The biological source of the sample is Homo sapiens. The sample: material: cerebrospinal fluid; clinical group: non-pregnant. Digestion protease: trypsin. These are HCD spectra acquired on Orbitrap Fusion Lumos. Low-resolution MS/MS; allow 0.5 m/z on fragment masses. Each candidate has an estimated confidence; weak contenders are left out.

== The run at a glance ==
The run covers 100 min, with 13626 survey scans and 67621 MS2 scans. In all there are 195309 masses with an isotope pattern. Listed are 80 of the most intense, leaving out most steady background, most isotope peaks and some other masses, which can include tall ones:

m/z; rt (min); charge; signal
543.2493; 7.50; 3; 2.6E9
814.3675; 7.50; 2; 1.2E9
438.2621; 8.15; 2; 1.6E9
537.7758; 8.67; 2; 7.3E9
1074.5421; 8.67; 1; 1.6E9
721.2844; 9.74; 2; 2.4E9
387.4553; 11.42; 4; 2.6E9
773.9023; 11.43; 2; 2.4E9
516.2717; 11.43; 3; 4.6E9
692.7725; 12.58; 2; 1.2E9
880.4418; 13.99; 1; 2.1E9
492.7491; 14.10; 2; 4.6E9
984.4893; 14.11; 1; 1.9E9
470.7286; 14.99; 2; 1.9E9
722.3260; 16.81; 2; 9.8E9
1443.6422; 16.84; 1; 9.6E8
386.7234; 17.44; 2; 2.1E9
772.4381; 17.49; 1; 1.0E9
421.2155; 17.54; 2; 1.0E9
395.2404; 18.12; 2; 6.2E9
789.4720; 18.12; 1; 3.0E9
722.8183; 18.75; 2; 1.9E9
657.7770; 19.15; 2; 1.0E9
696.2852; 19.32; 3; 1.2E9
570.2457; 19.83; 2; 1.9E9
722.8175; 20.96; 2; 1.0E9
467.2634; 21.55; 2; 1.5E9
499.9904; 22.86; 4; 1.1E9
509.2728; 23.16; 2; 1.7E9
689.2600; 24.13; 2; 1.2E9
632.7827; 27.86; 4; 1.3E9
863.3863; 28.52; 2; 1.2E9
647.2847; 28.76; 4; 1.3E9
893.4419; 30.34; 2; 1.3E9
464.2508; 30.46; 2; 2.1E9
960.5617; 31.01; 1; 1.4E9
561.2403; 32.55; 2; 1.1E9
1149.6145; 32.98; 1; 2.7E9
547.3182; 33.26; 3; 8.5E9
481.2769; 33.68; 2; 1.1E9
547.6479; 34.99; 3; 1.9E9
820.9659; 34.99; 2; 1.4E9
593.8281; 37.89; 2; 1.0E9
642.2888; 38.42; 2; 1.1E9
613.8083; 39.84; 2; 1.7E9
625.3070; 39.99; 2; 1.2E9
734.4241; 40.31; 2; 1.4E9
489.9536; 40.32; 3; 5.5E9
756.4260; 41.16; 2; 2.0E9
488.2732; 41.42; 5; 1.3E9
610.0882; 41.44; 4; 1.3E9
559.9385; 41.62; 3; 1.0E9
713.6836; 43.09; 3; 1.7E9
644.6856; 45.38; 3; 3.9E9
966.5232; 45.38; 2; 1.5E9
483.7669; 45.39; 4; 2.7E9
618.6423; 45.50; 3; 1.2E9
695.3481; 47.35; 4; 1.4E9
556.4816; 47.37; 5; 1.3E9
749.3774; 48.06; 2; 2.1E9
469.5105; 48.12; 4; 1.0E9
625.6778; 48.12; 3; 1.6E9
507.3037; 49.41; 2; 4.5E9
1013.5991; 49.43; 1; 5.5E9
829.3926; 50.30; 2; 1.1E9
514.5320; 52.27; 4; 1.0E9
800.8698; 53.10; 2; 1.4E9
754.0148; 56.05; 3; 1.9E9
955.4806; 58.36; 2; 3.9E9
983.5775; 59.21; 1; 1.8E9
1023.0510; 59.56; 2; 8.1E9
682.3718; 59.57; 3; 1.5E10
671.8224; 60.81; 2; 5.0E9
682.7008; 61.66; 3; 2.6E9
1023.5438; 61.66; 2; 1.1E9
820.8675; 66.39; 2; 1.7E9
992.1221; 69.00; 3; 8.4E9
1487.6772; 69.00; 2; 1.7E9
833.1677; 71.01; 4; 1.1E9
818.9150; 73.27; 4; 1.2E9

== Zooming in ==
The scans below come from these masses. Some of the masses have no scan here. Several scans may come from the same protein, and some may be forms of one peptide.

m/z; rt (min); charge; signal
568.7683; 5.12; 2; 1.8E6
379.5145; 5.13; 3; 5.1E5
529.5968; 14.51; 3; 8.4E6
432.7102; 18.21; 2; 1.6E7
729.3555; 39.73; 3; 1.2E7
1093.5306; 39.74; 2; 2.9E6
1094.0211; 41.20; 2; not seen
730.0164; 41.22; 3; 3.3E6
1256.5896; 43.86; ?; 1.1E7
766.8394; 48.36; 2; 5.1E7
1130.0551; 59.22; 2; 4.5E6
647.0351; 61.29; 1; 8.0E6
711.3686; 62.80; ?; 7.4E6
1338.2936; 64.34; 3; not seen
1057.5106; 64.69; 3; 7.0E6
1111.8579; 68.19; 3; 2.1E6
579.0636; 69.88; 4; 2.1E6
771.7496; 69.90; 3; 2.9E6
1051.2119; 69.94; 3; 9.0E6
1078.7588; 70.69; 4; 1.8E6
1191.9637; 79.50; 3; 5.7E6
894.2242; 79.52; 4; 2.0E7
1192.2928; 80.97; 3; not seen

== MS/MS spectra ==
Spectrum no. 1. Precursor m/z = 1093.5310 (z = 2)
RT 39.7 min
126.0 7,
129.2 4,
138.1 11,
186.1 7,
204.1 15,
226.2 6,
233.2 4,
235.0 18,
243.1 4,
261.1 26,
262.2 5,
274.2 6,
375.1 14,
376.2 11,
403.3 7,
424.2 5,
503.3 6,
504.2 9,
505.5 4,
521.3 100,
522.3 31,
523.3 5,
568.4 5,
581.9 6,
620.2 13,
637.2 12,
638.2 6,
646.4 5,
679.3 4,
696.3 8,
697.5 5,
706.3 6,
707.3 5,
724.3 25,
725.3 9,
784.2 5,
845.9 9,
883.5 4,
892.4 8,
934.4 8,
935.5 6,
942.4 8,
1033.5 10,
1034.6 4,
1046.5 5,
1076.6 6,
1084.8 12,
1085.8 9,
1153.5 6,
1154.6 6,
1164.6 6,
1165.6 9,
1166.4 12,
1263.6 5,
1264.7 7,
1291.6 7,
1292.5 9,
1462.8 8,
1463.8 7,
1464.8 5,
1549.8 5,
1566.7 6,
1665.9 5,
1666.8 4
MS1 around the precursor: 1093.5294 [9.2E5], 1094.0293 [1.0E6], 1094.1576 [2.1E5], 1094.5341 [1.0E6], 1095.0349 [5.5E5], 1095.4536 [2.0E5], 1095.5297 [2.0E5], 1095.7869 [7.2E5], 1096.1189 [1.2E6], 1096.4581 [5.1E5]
Sequences that fit:
* SSNNPHSPIVEEFQVPYNK (very strong, 99%)
Protein: Complement C1s subcomponent (C1S, P09871)
Peak annotations:
- 424.2: y3
- 521.3: y4
- 1153.5: y9
- 1462.8: y12
- 1549.8: y13
- 892.4: y15(2+)
- 403.3: b4
- 637.2: b6
- 724.3: b7
- 934.4: b9
- 1033.5: b10
- 1291.6: b12
- 1566.7: b14
- 1665.9: b15
- 243.1: y2-H2O
- 503.3: y4-H2O
- 504.2: y4-NH3
- 568.4: y9-H2O(2+)
- 883.5: y15-H2O(2+)
- 706.3: b7-H2O
- 375.1: a4
- 696.3: a7
- 1263.6: a12
- 261.1: y2 or a3
- 620.2: b6-NH3 or y5
- 1084.8: precursor-H2O(2+)
- 522.3: y4 M+1
- 725.3: b7 M+1
- 1034.6: b10 M+1
- 1463.8: y12 M+1
- 1666.8: b15 M+1

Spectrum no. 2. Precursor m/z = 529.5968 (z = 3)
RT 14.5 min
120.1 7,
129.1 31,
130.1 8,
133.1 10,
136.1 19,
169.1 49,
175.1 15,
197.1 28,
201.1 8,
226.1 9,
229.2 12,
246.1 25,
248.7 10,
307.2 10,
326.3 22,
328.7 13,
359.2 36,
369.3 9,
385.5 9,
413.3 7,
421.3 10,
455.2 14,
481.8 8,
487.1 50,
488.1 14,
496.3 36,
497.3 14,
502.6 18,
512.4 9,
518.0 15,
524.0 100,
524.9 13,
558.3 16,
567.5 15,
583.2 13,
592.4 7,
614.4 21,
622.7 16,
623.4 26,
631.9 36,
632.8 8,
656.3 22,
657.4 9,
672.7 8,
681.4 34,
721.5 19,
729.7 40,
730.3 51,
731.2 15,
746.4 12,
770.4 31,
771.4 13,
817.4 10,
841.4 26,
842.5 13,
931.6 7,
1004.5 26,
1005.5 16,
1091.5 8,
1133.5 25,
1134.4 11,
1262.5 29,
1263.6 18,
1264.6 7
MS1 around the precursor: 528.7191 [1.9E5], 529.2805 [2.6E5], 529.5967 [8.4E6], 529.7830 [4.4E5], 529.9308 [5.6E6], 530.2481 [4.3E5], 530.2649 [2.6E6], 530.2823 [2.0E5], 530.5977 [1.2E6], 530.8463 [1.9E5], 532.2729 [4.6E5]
Sequences that fit:
* KPVEEYANC(+57.02)HLAR (very strong, 99%)
Protein: Serotransferrin (TF, P02787)
Peak annotations:
- 175.1: y1
- 246.1: y2
- 359.2: y3
- 496.3: y4
- 248.7: y4(2+)
- 656.3: y5
- 328.7: y5(2+)
- 770.4: y6
- 841.4: y7
- 421.3: y7(2+)
- 1004.5: y8
- 502.6: y8(2+)
- 1133.5: y9
- 567.5: y9(2+)
- 1262.5: y10
- 631.9: y10(2+)
- 681.4: y11(2+)
- 730.3: y12(2+)
- 487.1: y12(3+)
- 226.1: b2
- 583.2: b5
- 746.4: b6
- 817.4: b7
- 931.6: b8
- 1091.5: b9
- 229.2: y2-NH3
- 558.3: y9-H2O(2+)
- 622.7: y10-H2O(2+)
- 307.2: b3-H2O
- 136.1: imm Y
- 497.3: y4 M+1
- 657.4: y5 M+1
- 771.4: y6 M+1
- 842.5: y7 M+1
- 1005.5: y8 M+1
- 1134.4: y9 M+1
- 1263.6: y10 M+1

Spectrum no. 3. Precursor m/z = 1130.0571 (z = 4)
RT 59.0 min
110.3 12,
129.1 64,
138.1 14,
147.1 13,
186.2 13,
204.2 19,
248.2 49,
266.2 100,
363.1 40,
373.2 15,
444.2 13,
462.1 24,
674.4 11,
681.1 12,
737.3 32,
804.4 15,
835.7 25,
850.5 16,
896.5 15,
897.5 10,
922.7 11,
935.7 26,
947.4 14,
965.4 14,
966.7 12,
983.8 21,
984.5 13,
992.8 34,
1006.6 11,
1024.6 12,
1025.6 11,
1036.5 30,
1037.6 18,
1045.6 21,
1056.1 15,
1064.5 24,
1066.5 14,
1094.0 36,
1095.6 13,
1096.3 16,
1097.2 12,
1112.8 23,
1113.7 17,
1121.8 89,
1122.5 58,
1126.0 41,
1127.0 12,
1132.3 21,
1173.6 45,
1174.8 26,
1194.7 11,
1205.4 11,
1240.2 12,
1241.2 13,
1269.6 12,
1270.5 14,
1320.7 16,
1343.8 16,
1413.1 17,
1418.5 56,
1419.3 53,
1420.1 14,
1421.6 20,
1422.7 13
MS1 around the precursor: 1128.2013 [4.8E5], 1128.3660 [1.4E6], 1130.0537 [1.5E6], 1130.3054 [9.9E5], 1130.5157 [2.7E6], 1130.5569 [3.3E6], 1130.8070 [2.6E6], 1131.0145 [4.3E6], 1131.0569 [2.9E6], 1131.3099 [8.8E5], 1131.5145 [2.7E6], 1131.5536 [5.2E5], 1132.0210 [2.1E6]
Sequences that fit: unidentified

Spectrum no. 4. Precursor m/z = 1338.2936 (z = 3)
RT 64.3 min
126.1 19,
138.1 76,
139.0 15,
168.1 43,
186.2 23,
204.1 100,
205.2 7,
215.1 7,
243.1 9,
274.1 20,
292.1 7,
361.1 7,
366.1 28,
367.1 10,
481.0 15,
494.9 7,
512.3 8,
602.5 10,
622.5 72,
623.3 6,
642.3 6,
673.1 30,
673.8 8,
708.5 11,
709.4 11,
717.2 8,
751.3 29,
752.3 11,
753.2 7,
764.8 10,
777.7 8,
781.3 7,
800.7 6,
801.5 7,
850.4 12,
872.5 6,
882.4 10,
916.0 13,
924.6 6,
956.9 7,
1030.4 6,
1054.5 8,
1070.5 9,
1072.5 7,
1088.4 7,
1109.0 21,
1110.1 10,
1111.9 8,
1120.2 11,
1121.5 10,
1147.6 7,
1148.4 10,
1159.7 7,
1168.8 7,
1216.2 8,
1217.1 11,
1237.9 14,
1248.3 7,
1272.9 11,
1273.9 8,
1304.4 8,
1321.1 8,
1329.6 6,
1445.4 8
Sequences that fit: no confident match

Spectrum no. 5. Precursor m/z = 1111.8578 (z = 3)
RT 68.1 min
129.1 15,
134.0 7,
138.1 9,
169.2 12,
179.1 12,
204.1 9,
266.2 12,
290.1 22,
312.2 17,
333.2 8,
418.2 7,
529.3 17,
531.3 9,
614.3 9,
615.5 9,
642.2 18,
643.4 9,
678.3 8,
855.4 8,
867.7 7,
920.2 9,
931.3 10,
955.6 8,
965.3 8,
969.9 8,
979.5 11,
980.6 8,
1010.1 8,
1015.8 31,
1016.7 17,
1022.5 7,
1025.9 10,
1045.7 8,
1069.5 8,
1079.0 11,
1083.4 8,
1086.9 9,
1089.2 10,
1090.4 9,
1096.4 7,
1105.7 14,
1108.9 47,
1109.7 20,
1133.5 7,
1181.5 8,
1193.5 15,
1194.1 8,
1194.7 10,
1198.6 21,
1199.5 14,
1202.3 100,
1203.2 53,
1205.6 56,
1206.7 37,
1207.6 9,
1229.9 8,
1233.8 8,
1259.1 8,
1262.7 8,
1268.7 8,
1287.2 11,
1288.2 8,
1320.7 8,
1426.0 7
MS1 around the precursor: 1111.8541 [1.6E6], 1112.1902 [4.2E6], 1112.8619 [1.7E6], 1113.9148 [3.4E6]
Sequences that fit:
* C(+57.02)Q(+0.98)PVDC(+57.02)GIPESIENGKVEDPESTLFGSVIR (strong, 90%)
Protein: Complement C1s subcomponent (C1S, P09871)
Peak annotations:
- 531.3: y5
- 266.2: y5(2+)
- 678.3: y6
- 979.5: y9
- 1108.9: y10
- 1205.6: y11
- 1320.7: y12
- 867.7: y16(2+)
- 1045.7: y19(2+)
- 1089.2: y20(2+)
- 1202.3: y22(2+)
- 1259.1: y23(2+)
- 1287.2: y24(2+)
- 1015.8: y28(3+)
- 290.1: b2
- 931.3: b8
- 980.6: y9 M+1
- 1206.7: y11 M+1

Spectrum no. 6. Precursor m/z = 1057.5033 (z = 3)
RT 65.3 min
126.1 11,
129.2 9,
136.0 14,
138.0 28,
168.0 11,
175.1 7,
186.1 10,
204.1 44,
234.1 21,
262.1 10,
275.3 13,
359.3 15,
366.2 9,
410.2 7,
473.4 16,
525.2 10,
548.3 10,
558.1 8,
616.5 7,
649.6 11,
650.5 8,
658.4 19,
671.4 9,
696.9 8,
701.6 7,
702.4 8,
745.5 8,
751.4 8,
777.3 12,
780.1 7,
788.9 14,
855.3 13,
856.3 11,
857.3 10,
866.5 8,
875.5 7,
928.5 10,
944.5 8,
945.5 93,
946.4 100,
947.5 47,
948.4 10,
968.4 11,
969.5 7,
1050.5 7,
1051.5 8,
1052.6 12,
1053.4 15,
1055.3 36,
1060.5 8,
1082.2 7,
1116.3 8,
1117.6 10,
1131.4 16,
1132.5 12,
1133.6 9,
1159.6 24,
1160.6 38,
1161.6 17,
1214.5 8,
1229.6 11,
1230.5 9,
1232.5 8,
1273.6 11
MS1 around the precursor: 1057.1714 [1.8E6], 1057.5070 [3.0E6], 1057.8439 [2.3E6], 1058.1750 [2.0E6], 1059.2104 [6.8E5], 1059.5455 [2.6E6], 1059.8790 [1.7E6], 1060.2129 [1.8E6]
Sequences that fit:
* NFPPSQDASGDLYTTSSQ(+0.98)LTLPATQC(+57.02)LAGK at M+1 (moderate, 75%)
* NFPPSQDASGDLYTTSSQLTLPATQ(+0.98)C(+57.02)LAGK at M+1 (very weak, 10%)
Protein: Immunoglobulin heavy constant alpha 1 (IGHA1, P01876)
Peak annotations under the best match:
- 204.1: y2
- 275.3: y3
- 138.0: y3(2+)
- 548.3: y5
- 777.3: y7
- 945.5: y9
- 473.4: y9(2+)
- 1159.6: y11
- 701.6: y13(2+)
- 262.1: b2
- 359.3: b3
- 671.4: b6
- 944.5: b9
- 1116.3: b11
- 1229.6: b12
- 129.2: y1-H2O
- 186.1: y2-H2O
- 658.4: y6-H2O
- 928.5: y9-NH3
- 525.2: b5-H2O
- 234.1: a2
- 1051.5: precursor-H2O(3+)
- 136.0: imm Y
- 1230.5: b12 M+1

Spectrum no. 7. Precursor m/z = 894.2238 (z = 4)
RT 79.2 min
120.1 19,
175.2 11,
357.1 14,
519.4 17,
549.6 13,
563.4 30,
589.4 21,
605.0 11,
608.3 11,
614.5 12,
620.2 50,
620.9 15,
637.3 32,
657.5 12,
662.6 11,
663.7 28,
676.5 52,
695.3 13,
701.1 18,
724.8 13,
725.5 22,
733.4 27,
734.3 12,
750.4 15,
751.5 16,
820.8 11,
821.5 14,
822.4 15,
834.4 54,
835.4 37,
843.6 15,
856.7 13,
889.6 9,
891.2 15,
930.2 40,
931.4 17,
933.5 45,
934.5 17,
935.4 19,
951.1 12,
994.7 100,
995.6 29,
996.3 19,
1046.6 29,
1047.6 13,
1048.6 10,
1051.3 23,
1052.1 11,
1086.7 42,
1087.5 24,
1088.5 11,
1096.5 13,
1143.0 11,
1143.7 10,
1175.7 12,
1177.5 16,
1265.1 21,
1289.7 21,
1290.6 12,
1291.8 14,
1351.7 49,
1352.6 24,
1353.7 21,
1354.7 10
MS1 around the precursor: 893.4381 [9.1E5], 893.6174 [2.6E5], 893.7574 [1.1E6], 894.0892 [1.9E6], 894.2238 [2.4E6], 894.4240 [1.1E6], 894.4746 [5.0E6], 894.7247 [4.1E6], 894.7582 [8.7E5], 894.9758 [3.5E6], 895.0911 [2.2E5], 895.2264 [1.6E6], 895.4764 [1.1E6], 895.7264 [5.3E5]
Sequences that fit:
* SGNTFRPEVHLLPPPSEELALNELVTLTC(+57.02)LAR (very strong, 99%)
Protein: Immunoglobulin heavy constant alpha 1 (IGHA1, P01876) (or a close relative)
Peak annotations:
- 175.2: y1
- 519.4: y4
- 620.2: y5
- 733.4: y6
- 834.4: y7
- 933.5: y8
- 1046.6: y9
- 1175.7: y10
- 1289.7: y11
- 563.4: b10(2+)
- 1351.7: b12
- 676.5: b12(2+)
- 930.2: b17(2+)
- 994.7: b18(2+)
- 1051.3: b19(2+)
- 1086.7: b20(2+)
- 1143.0: b21(2+)
- 1265.1: b23(2+)
- 843.6: b23(3+)
- 724.8: b13(2+) or b20(3+)
- 120.1: imm F
- 734.3: y6 M+1
- 835.4: y7 M+1
- 934.5: y8 M+1
- 1047.6: y9 M+1
- 1290.6: y11 M+1
- 1352.6: b12 M+1

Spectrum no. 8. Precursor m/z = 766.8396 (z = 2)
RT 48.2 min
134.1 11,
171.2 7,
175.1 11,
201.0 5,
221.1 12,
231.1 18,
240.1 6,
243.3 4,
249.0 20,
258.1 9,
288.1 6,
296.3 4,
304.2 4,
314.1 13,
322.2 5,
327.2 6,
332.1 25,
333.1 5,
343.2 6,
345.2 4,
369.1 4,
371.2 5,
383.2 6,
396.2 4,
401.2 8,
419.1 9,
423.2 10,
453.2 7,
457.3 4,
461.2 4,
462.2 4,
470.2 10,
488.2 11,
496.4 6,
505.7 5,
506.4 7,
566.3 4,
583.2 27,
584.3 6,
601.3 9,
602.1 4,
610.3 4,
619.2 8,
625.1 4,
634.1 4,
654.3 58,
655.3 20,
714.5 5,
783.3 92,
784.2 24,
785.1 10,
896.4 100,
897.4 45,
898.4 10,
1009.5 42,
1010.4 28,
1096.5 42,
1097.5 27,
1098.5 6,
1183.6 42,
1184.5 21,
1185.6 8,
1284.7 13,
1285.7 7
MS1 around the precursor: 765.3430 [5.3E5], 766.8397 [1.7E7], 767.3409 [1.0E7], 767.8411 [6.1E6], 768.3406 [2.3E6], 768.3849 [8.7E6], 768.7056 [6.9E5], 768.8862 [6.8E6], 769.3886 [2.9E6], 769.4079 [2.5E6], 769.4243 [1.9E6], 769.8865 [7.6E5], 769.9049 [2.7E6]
Sequences that fit: no confident match

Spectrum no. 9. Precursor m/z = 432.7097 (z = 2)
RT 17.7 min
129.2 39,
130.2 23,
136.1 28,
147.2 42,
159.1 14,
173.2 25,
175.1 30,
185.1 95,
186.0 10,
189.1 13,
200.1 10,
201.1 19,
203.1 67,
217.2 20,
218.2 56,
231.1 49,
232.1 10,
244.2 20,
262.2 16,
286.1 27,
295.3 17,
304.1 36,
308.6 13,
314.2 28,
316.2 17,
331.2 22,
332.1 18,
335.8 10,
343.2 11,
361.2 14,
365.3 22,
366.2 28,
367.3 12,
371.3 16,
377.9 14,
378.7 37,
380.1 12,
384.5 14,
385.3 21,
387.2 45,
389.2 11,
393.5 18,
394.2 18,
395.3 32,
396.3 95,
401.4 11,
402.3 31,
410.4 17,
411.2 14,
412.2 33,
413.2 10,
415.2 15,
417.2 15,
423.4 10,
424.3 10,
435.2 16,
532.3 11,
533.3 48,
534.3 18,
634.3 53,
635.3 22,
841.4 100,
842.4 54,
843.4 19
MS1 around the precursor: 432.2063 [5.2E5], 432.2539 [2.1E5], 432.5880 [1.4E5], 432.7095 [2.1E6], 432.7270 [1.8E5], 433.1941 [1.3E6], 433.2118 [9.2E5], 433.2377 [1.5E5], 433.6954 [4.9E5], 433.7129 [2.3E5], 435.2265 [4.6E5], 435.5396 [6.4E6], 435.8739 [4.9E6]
Sequences that fit:
* DDTVCLAK (very strong, 99%)
Protein: Serotransferrin (TF, P02787)
Peak annotations:
- 147.2: y1
- 218.2: y2
- 331.2: y3
- 533.3: y5
- 634.3: y6
- 231.1: b2
- 332.1: b3
- 129.2: y1-H2O
- 200.1: y2-H2O
- 201.1: y2-NH3
- 417.2: y4-NH3
- 203.1: a2
- 304.1: a3
- 314.2: y3-NH3 or b3-H2O
- 635.3: y6 M+1

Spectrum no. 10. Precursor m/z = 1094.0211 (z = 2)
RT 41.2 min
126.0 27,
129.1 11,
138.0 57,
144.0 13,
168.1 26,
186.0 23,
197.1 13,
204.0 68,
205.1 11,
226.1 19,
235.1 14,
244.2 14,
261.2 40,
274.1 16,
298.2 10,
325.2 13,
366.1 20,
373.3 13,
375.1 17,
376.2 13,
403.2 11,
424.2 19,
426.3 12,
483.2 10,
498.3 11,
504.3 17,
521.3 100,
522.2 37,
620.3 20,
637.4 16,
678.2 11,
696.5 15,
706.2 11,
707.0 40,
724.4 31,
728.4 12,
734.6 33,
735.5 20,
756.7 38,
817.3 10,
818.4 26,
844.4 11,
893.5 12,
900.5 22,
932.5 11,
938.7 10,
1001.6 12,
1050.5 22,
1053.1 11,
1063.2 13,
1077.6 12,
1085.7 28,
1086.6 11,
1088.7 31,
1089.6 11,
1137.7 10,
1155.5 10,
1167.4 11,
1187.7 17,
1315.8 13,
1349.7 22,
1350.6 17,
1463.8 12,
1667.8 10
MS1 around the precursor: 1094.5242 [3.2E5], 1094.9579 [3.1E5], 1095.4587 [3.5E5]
Relative to scan 1, the neutral mass is about 0.98 Da heavier. The peaks in common include scan 1's b4, b6, b7, y3 and y4.
Sequences that fit:
* SSNNPHSPIVEEFQ(+0.98)VPYNK (strong, 95%)
Protein: Complement C1s subcomponent (C1S, P09871)
Peak annotations:
- 261.2: y2
- 424.2: y3
- 521.3: y4
- 620.3: y5
- 1463.8: y12
- 844.4: y14(2+)
- 1050.5: y18(2+)
- 403.2: b4
- 637.4: b6
- 724.4: b7
- 129.1: y1-H2O
- 244.2: y2-NH3
- 504.3: y4-NH3
- 1349.7: y11-NH3
- 483.2: b5-NH3
- 706.2: b7-H2O
- 375.1: a4
- 522.2: y4 M+1
- 1350.6: y11-NH3 M+1

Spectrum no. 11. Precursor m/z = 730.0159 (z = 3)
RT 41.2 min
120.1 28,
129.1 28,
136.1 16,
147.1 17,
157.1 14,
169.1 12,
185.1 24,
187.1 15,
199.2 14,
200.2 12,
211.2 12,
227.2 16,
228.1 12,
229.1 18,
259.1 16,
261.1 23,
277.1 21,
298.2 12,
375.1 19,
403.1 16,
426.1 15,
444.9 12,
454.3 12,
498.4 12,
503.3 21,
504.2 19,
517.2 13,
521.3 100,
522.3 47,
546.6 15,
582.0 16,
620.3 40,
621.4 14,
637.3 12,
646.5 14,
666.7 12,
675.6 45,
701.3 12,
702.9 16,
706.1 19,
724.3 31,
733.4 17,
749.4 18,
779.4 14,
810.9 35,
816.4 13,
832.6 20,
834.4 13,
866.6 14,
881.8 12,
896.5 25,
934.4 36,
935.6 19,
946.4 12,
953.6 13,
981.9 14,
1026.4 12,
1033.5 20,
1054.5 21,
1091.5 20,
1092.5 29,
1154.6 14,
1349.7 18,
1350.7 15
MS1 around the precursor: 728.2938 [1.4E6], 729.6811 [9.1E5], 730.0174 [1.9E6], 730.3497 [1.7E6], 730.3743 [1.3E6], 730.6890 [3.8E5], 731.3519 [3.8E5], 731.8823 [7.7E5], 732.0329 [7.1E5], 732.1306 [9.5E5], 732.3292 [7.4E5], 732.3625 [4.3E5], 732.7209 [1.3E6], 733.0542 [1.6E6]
Sequences that fit:
* SSNNPHSPIVEEFQ(+0.98)VPYNK at M+1 (moderate, 65%)
* SSNNPHSPIVEEFQVPYN(+0.98)K at M+1 (very weak, 25%)
Protein: Complement C1s subcomponent (C1S, P09871)
Peak annotations under the best match:
- 521.3: y4
- 620.3: y5
- 749.4: y6
- 896.5: y7
- 1154.6: y9
- 403.1: b4
- 724.3: b7
- 934.4: b9
- 1033.5: b10
- 517.2: b10(2+)
- 582.0: b11(2+)
- 646.5: b12(2+)
- 129.1: y1-H2O
- 1349.7: y11-NH3
- 157.1: b2-H2O
- 147.1: y1 or a2
- 261.1: y2 or a3
- 637.3: b6 or b12-H2O(2+)
- 120.1: imm F
- 136.1: imm Y
- 522.3: y4 M+1
- 621.4: y5 M+1
- 935.6: b9 M+1
- 1350.7: y11-NH3 M+1

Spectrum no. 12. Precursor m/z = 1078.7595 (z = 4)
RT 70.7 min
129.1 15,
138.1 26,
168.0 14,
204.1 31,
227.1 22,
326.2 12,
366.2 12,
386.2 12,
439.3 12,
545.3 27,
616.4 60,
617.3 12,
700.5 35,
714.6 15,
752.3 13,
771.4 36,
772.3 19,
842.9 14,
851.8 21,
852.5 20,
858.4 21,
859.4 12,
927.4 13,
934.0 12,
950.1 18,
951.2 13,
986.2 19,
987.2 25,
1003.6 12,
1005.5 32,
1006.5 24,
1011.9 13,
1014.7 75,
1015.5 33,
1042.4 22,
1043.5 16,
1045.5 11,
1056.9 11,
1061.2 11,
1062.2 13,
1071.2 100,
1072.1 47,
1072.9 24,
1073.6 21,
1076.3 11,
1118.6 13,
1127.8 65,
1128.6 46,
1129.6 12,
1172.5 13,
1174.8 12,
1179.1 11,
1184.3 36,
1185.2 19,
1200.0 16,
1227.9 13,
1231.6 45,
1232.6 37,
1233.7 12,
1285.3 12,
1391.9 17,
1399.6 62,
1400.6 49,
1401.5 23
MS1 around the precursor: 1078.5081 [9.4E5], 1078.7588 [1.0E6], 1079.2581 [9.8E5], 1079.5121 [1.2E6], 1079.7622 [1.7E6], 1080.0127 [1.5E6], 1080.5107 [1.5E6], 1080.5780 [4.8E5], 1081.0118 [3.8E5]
Sequences that fit:
* YRLHDNQN(+0.98)GWSGDSAPVELILSDETLPAPEFSPEPESGR at M+1 (strong, 85%)
Protein: Alpha-1B-glycoprotein (A1BG, P04217)
Peak annotations:
- 545.3: y5
- 771.4: y7
- 386.2: y7(2+)
- 858.4: y8
- 1005.5: y9
- 1231.6: y11
- 616.4: y11(2+)
- 1399.6: y13
- 700.5: y13(2+)
- 927.4: b7
- 1042.4: b8
- 950.1: b17(2+)
- 1014.7: b18(2+)
- 1071.2: b19(2+)
- 1127.8: b20(2+)
- 752.3: b20(3+)
- 1184.3: b21(2+)
- 1227.9: b22(2+)
- 1285.3: b23(2+)
- 934.0: b25(3+)
- 1062.2: b19-H2O(2+)
- 1118.6: b20-H2O(2+)
- 772.3: y7 M+1
- 859.4: y8 M+1
- 1006.5: y9 M+1
- 1043.5: b8 M+1
- 1232.6: y11 M+1
- 1400.6: y13 M+1

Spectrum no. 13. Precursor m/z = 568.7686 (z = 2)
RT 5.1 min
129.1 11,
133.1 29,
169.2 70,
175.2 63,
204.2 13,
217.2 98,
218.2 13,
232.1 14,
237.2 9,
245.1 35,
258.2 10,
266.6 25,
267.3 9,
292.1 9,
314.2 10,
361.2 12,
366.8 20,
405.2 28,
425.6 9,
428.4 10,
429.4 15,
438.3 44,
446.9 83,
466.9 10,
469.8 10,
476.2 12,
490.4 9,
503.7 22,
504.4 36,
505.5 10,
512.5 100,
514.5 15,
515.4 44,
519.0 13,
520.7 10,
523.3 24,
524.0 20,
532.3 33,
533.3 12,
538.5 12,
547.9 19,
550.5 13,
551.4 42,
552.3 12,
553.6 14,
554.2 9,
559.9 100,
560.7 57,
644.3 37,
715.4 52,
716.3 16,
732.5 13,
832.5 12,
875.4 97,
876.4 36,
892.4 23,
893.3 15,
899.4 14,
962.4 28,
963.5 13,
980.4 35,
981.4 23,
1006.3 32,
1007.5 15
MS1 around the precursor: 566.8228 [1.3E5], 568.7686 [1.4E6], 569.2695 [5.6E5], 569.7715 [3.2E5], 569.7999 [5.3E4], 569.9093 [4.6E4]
Sequences that fit:
* LMC(+57.02)AESNRR (very strong, 99%)
Protein: Complement factor D (CFD, P00746)
Peak annotations:
- 175.2: y1
- 532.3: y4
- 732.5: y6
- 366.8: y6(2+)
- 892.4: y7
- 446.9: y7(2+)
- 512.5: y8(2+)
- 245.1: b2
- 405.2: b3
- 476.2: b4
- 962.4: b8
- 314.2: y2-NH3
- 217.2: a2
- 559.9: precursor-H2O(2+)
- 533.3: y4 M+1
- 893.3: y7 M+1
- 963.5: b8 M+1

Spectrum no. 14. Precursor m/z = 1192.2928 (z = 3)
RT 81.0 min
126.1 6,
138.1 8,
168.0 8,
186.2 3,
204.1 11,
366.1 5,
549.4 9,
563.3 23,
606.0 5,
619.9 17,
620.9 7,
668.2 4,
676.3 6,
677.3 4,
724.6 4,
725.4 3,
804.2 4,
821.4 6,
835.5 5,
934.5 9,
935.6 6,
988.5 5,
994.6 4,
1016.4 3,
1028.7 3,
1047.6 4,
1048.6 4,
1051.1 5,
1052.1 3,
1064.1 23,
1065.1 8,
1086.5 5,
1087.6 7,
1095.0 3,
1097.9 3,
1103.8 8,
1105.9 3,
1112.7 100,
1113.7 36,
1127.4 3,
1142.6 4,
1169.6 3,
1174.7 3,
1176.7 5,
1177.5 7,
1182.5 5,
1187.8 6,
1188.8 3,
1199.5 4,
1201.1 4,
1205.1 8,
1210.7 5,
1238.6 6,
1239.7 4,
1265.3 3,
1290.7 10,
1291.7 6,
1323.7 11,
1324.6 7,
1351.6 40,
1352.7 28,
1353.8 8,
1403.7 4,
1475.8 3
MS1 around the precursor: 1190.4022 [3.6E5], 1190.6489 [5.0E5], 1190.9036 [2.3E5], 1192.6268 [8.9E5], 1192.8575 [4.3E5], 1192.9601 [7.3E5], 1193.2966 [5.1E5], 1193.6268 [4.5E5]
Sequences that fit: unknown

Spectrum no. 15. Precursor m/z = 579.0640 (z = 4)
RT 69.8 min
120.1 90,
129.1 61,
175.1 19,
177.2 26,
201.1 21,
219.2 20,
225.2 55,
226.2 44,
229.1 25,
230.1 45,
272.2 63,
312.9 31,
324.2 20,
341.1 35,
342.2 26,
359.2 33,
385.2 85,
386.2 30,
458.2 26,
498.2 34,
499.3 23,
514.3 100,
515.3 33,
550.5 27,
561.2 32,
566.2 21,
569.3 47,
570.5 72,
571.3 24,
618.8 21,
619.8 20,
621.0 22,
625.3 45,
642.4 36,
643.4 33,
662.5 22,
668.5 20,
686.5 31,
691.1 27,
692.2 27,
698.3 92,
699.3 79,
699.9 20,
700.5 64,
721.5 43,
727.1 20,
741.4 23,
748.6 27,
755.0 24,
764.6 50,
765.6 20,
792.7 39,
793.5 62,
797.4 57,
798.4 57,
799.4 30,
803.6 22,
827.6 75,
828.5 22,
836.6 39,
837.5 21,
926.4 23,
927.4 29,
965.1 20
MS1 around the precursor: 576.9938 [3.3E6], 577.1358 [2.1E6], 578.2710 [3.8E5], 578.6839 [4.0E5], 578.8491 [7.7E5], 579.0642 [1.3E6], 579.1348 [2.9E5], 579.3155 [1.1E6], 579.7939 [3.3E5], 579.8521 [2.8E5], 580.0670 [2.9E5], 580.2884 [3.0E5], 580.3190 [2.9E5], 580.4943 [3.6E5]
Sequences that fit:
* GFSPKDVLVRWLQ(+0.98)GSQELPR (strong, 85%)
Protein: Immunoglobulin heavy constant alpha 1 (IGHA1, P01876) (or a close relative)
Peak annotations:
- 175.1: y1
- 272.2: y2
- 385.2: y3
- 514.3: y4
- 642.4: y5
- 550.5: b10(2+)
- 699.9: b12(2+)
- 764.6: b13(2+)
- 836.6: b15(2+)
- 965.1: b17(2+)
- 926.4: b9-NH3
- 691.1: b12-H2O(2+)
- 177.2: a2
- 120.1: imm F
- 386.2: y3 M+1
- 515.3: y4 M+1

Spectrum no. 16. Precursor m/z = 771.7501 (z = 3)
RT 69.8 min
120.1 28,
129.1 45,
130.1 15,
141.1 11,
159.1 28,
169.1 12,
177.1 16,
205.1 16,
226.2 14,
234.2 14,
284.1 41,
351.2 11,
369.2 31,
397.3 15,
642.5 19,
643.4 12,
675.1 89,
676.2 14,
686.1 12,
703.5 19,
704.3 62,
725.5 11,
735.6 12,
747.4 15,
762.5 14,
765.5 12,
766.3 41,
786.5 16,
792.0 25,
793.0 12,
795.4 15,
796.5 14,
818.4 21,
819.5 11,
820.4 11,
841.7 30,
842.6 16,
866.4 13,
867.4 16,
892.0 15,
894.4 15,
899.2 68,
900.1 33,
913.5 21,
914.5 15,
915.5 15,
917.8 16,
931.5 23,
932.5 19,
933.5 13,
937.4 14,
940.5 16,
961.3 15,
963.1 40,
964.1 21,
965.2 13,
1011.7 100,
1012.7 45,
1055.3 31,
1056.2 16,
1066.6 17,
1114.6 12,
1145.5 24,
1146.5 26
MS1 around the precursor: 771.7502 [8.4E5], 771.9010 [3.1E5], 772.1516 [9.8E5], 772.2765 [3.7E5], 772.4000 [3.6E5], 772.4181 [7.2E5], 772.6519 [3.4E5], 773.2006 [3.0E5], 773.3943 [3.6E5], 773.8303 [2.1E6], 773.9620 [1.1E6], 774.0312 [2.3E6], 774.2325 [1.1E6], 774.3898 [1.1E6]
Sequences that fit:
* GFSPKDVLVRWLQ(+0.98)GSQELPR (strong, 95%)
Protein: Immunoglobulin heavy constant alpha 1 (IGHA1, P01876) (or a close relative)
Peak annotations:
- 786.5: y7
- 915.5: y8
- 686.1: y11(2+)
- 735.6: y12(2+)
- 792.0: y13(2+)
- 841.7: y14(2+)
- 899.2: y15(2+)
- 963.1: y16(2+)
- 1011.7: y17(2+)
- 675.1: y17(3+)
- 1055.3: y18(2+)
- 205.1: b2
- 177.1: a2
- 642.5: y5 or y16(3+)
- 120.1: imm F
- 159.1: imm W

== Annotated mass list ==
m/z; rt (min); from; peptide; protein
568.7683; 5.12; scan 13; LMC(+57.02)AESNRR; CFD
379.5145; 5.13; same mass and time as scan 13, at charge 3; LMC(+57.02)AESNRR; CFD
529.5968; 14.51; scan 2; KPVEEYANC(+57.02)HLAR; TF
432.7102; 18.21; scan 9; DDTVCLAK; TF
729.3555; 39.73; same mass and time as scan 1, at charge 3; SSNNPHSPIVEEFQVPYNK; C1S
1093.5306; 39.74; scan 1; SSNNPHSPIVEEFQVPYNK; C1S
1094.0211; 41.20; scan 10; SSNNPHSPIVEEFQ(+0.98)VPYNK; C1S
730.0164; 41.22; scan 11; SSNNPHSPIVEEFQ(+0.98)VPYNK at M+1 (uncertain); C1S
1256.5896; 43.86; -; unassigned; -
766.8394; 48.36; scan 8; unassigned; -
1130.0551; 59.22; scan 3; unassigned; -
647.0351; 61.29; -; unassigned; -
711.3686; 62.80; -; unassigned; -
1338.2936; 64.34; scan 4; unassigned; -
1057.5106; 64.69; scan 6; NFPPSQDASGDLYTTSSQ(+0.98)LTLPATQC(+57.02)LAGK at M+1 (uncertain); IGHA1
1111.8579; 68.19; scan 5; C(+57.02)Q(+0.98)PVDC(+57.02)GIPESIENGKVEDPESTLFGSVIR; C1S
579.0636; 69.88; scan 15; GFSPKDVLVRWLQ(+0.98)GSQELPR; IGHA1 (or a close relative)
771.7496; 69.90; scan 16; GFSPKDVLVRWLQ(+0.98)GSQELPR; IGHA1 (or a close relative)
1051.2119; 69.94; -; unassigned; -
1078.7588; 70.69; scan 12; YRLHDNQN(+0.98)GWSGDSAPVELILSDETLPAPEFSPEPESGR at M+1; A1BG
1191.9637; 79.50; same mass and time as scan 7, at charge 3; SGNTFRPEVHLLPPPSEELALNELVTLTC(+57.02)LAR; IGHA1 (or a close relative)
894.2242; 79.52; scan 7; SGNTFRPEVHLLPPPSEELALNELVTLTC(+57.02)LAR; IGHA1 (or a close relative)
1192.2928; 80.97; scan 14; unassigned; -

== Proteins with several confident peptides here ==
- Scans 1, 5, 10 and 11: 2 peptides of Complement C1s subcomponent (C1S, P09871). These scans cover residues 87-105 and 354-383 of its 688 residues.
- Scans 2 and 9: 2 peptides of Serotransferrin (TF, P02787). These scans cover residues 588-600 and 652-659 of its 698 residues.
- Scans 6, 7, 15 and 16: 3 peptides of Immunoglobulin heavy constant alpha 1 (IGHA1, P01876). These scans cover residues 52-81 and 222-273 of its 398 residues. 2 of the peptides could also come from a close relative.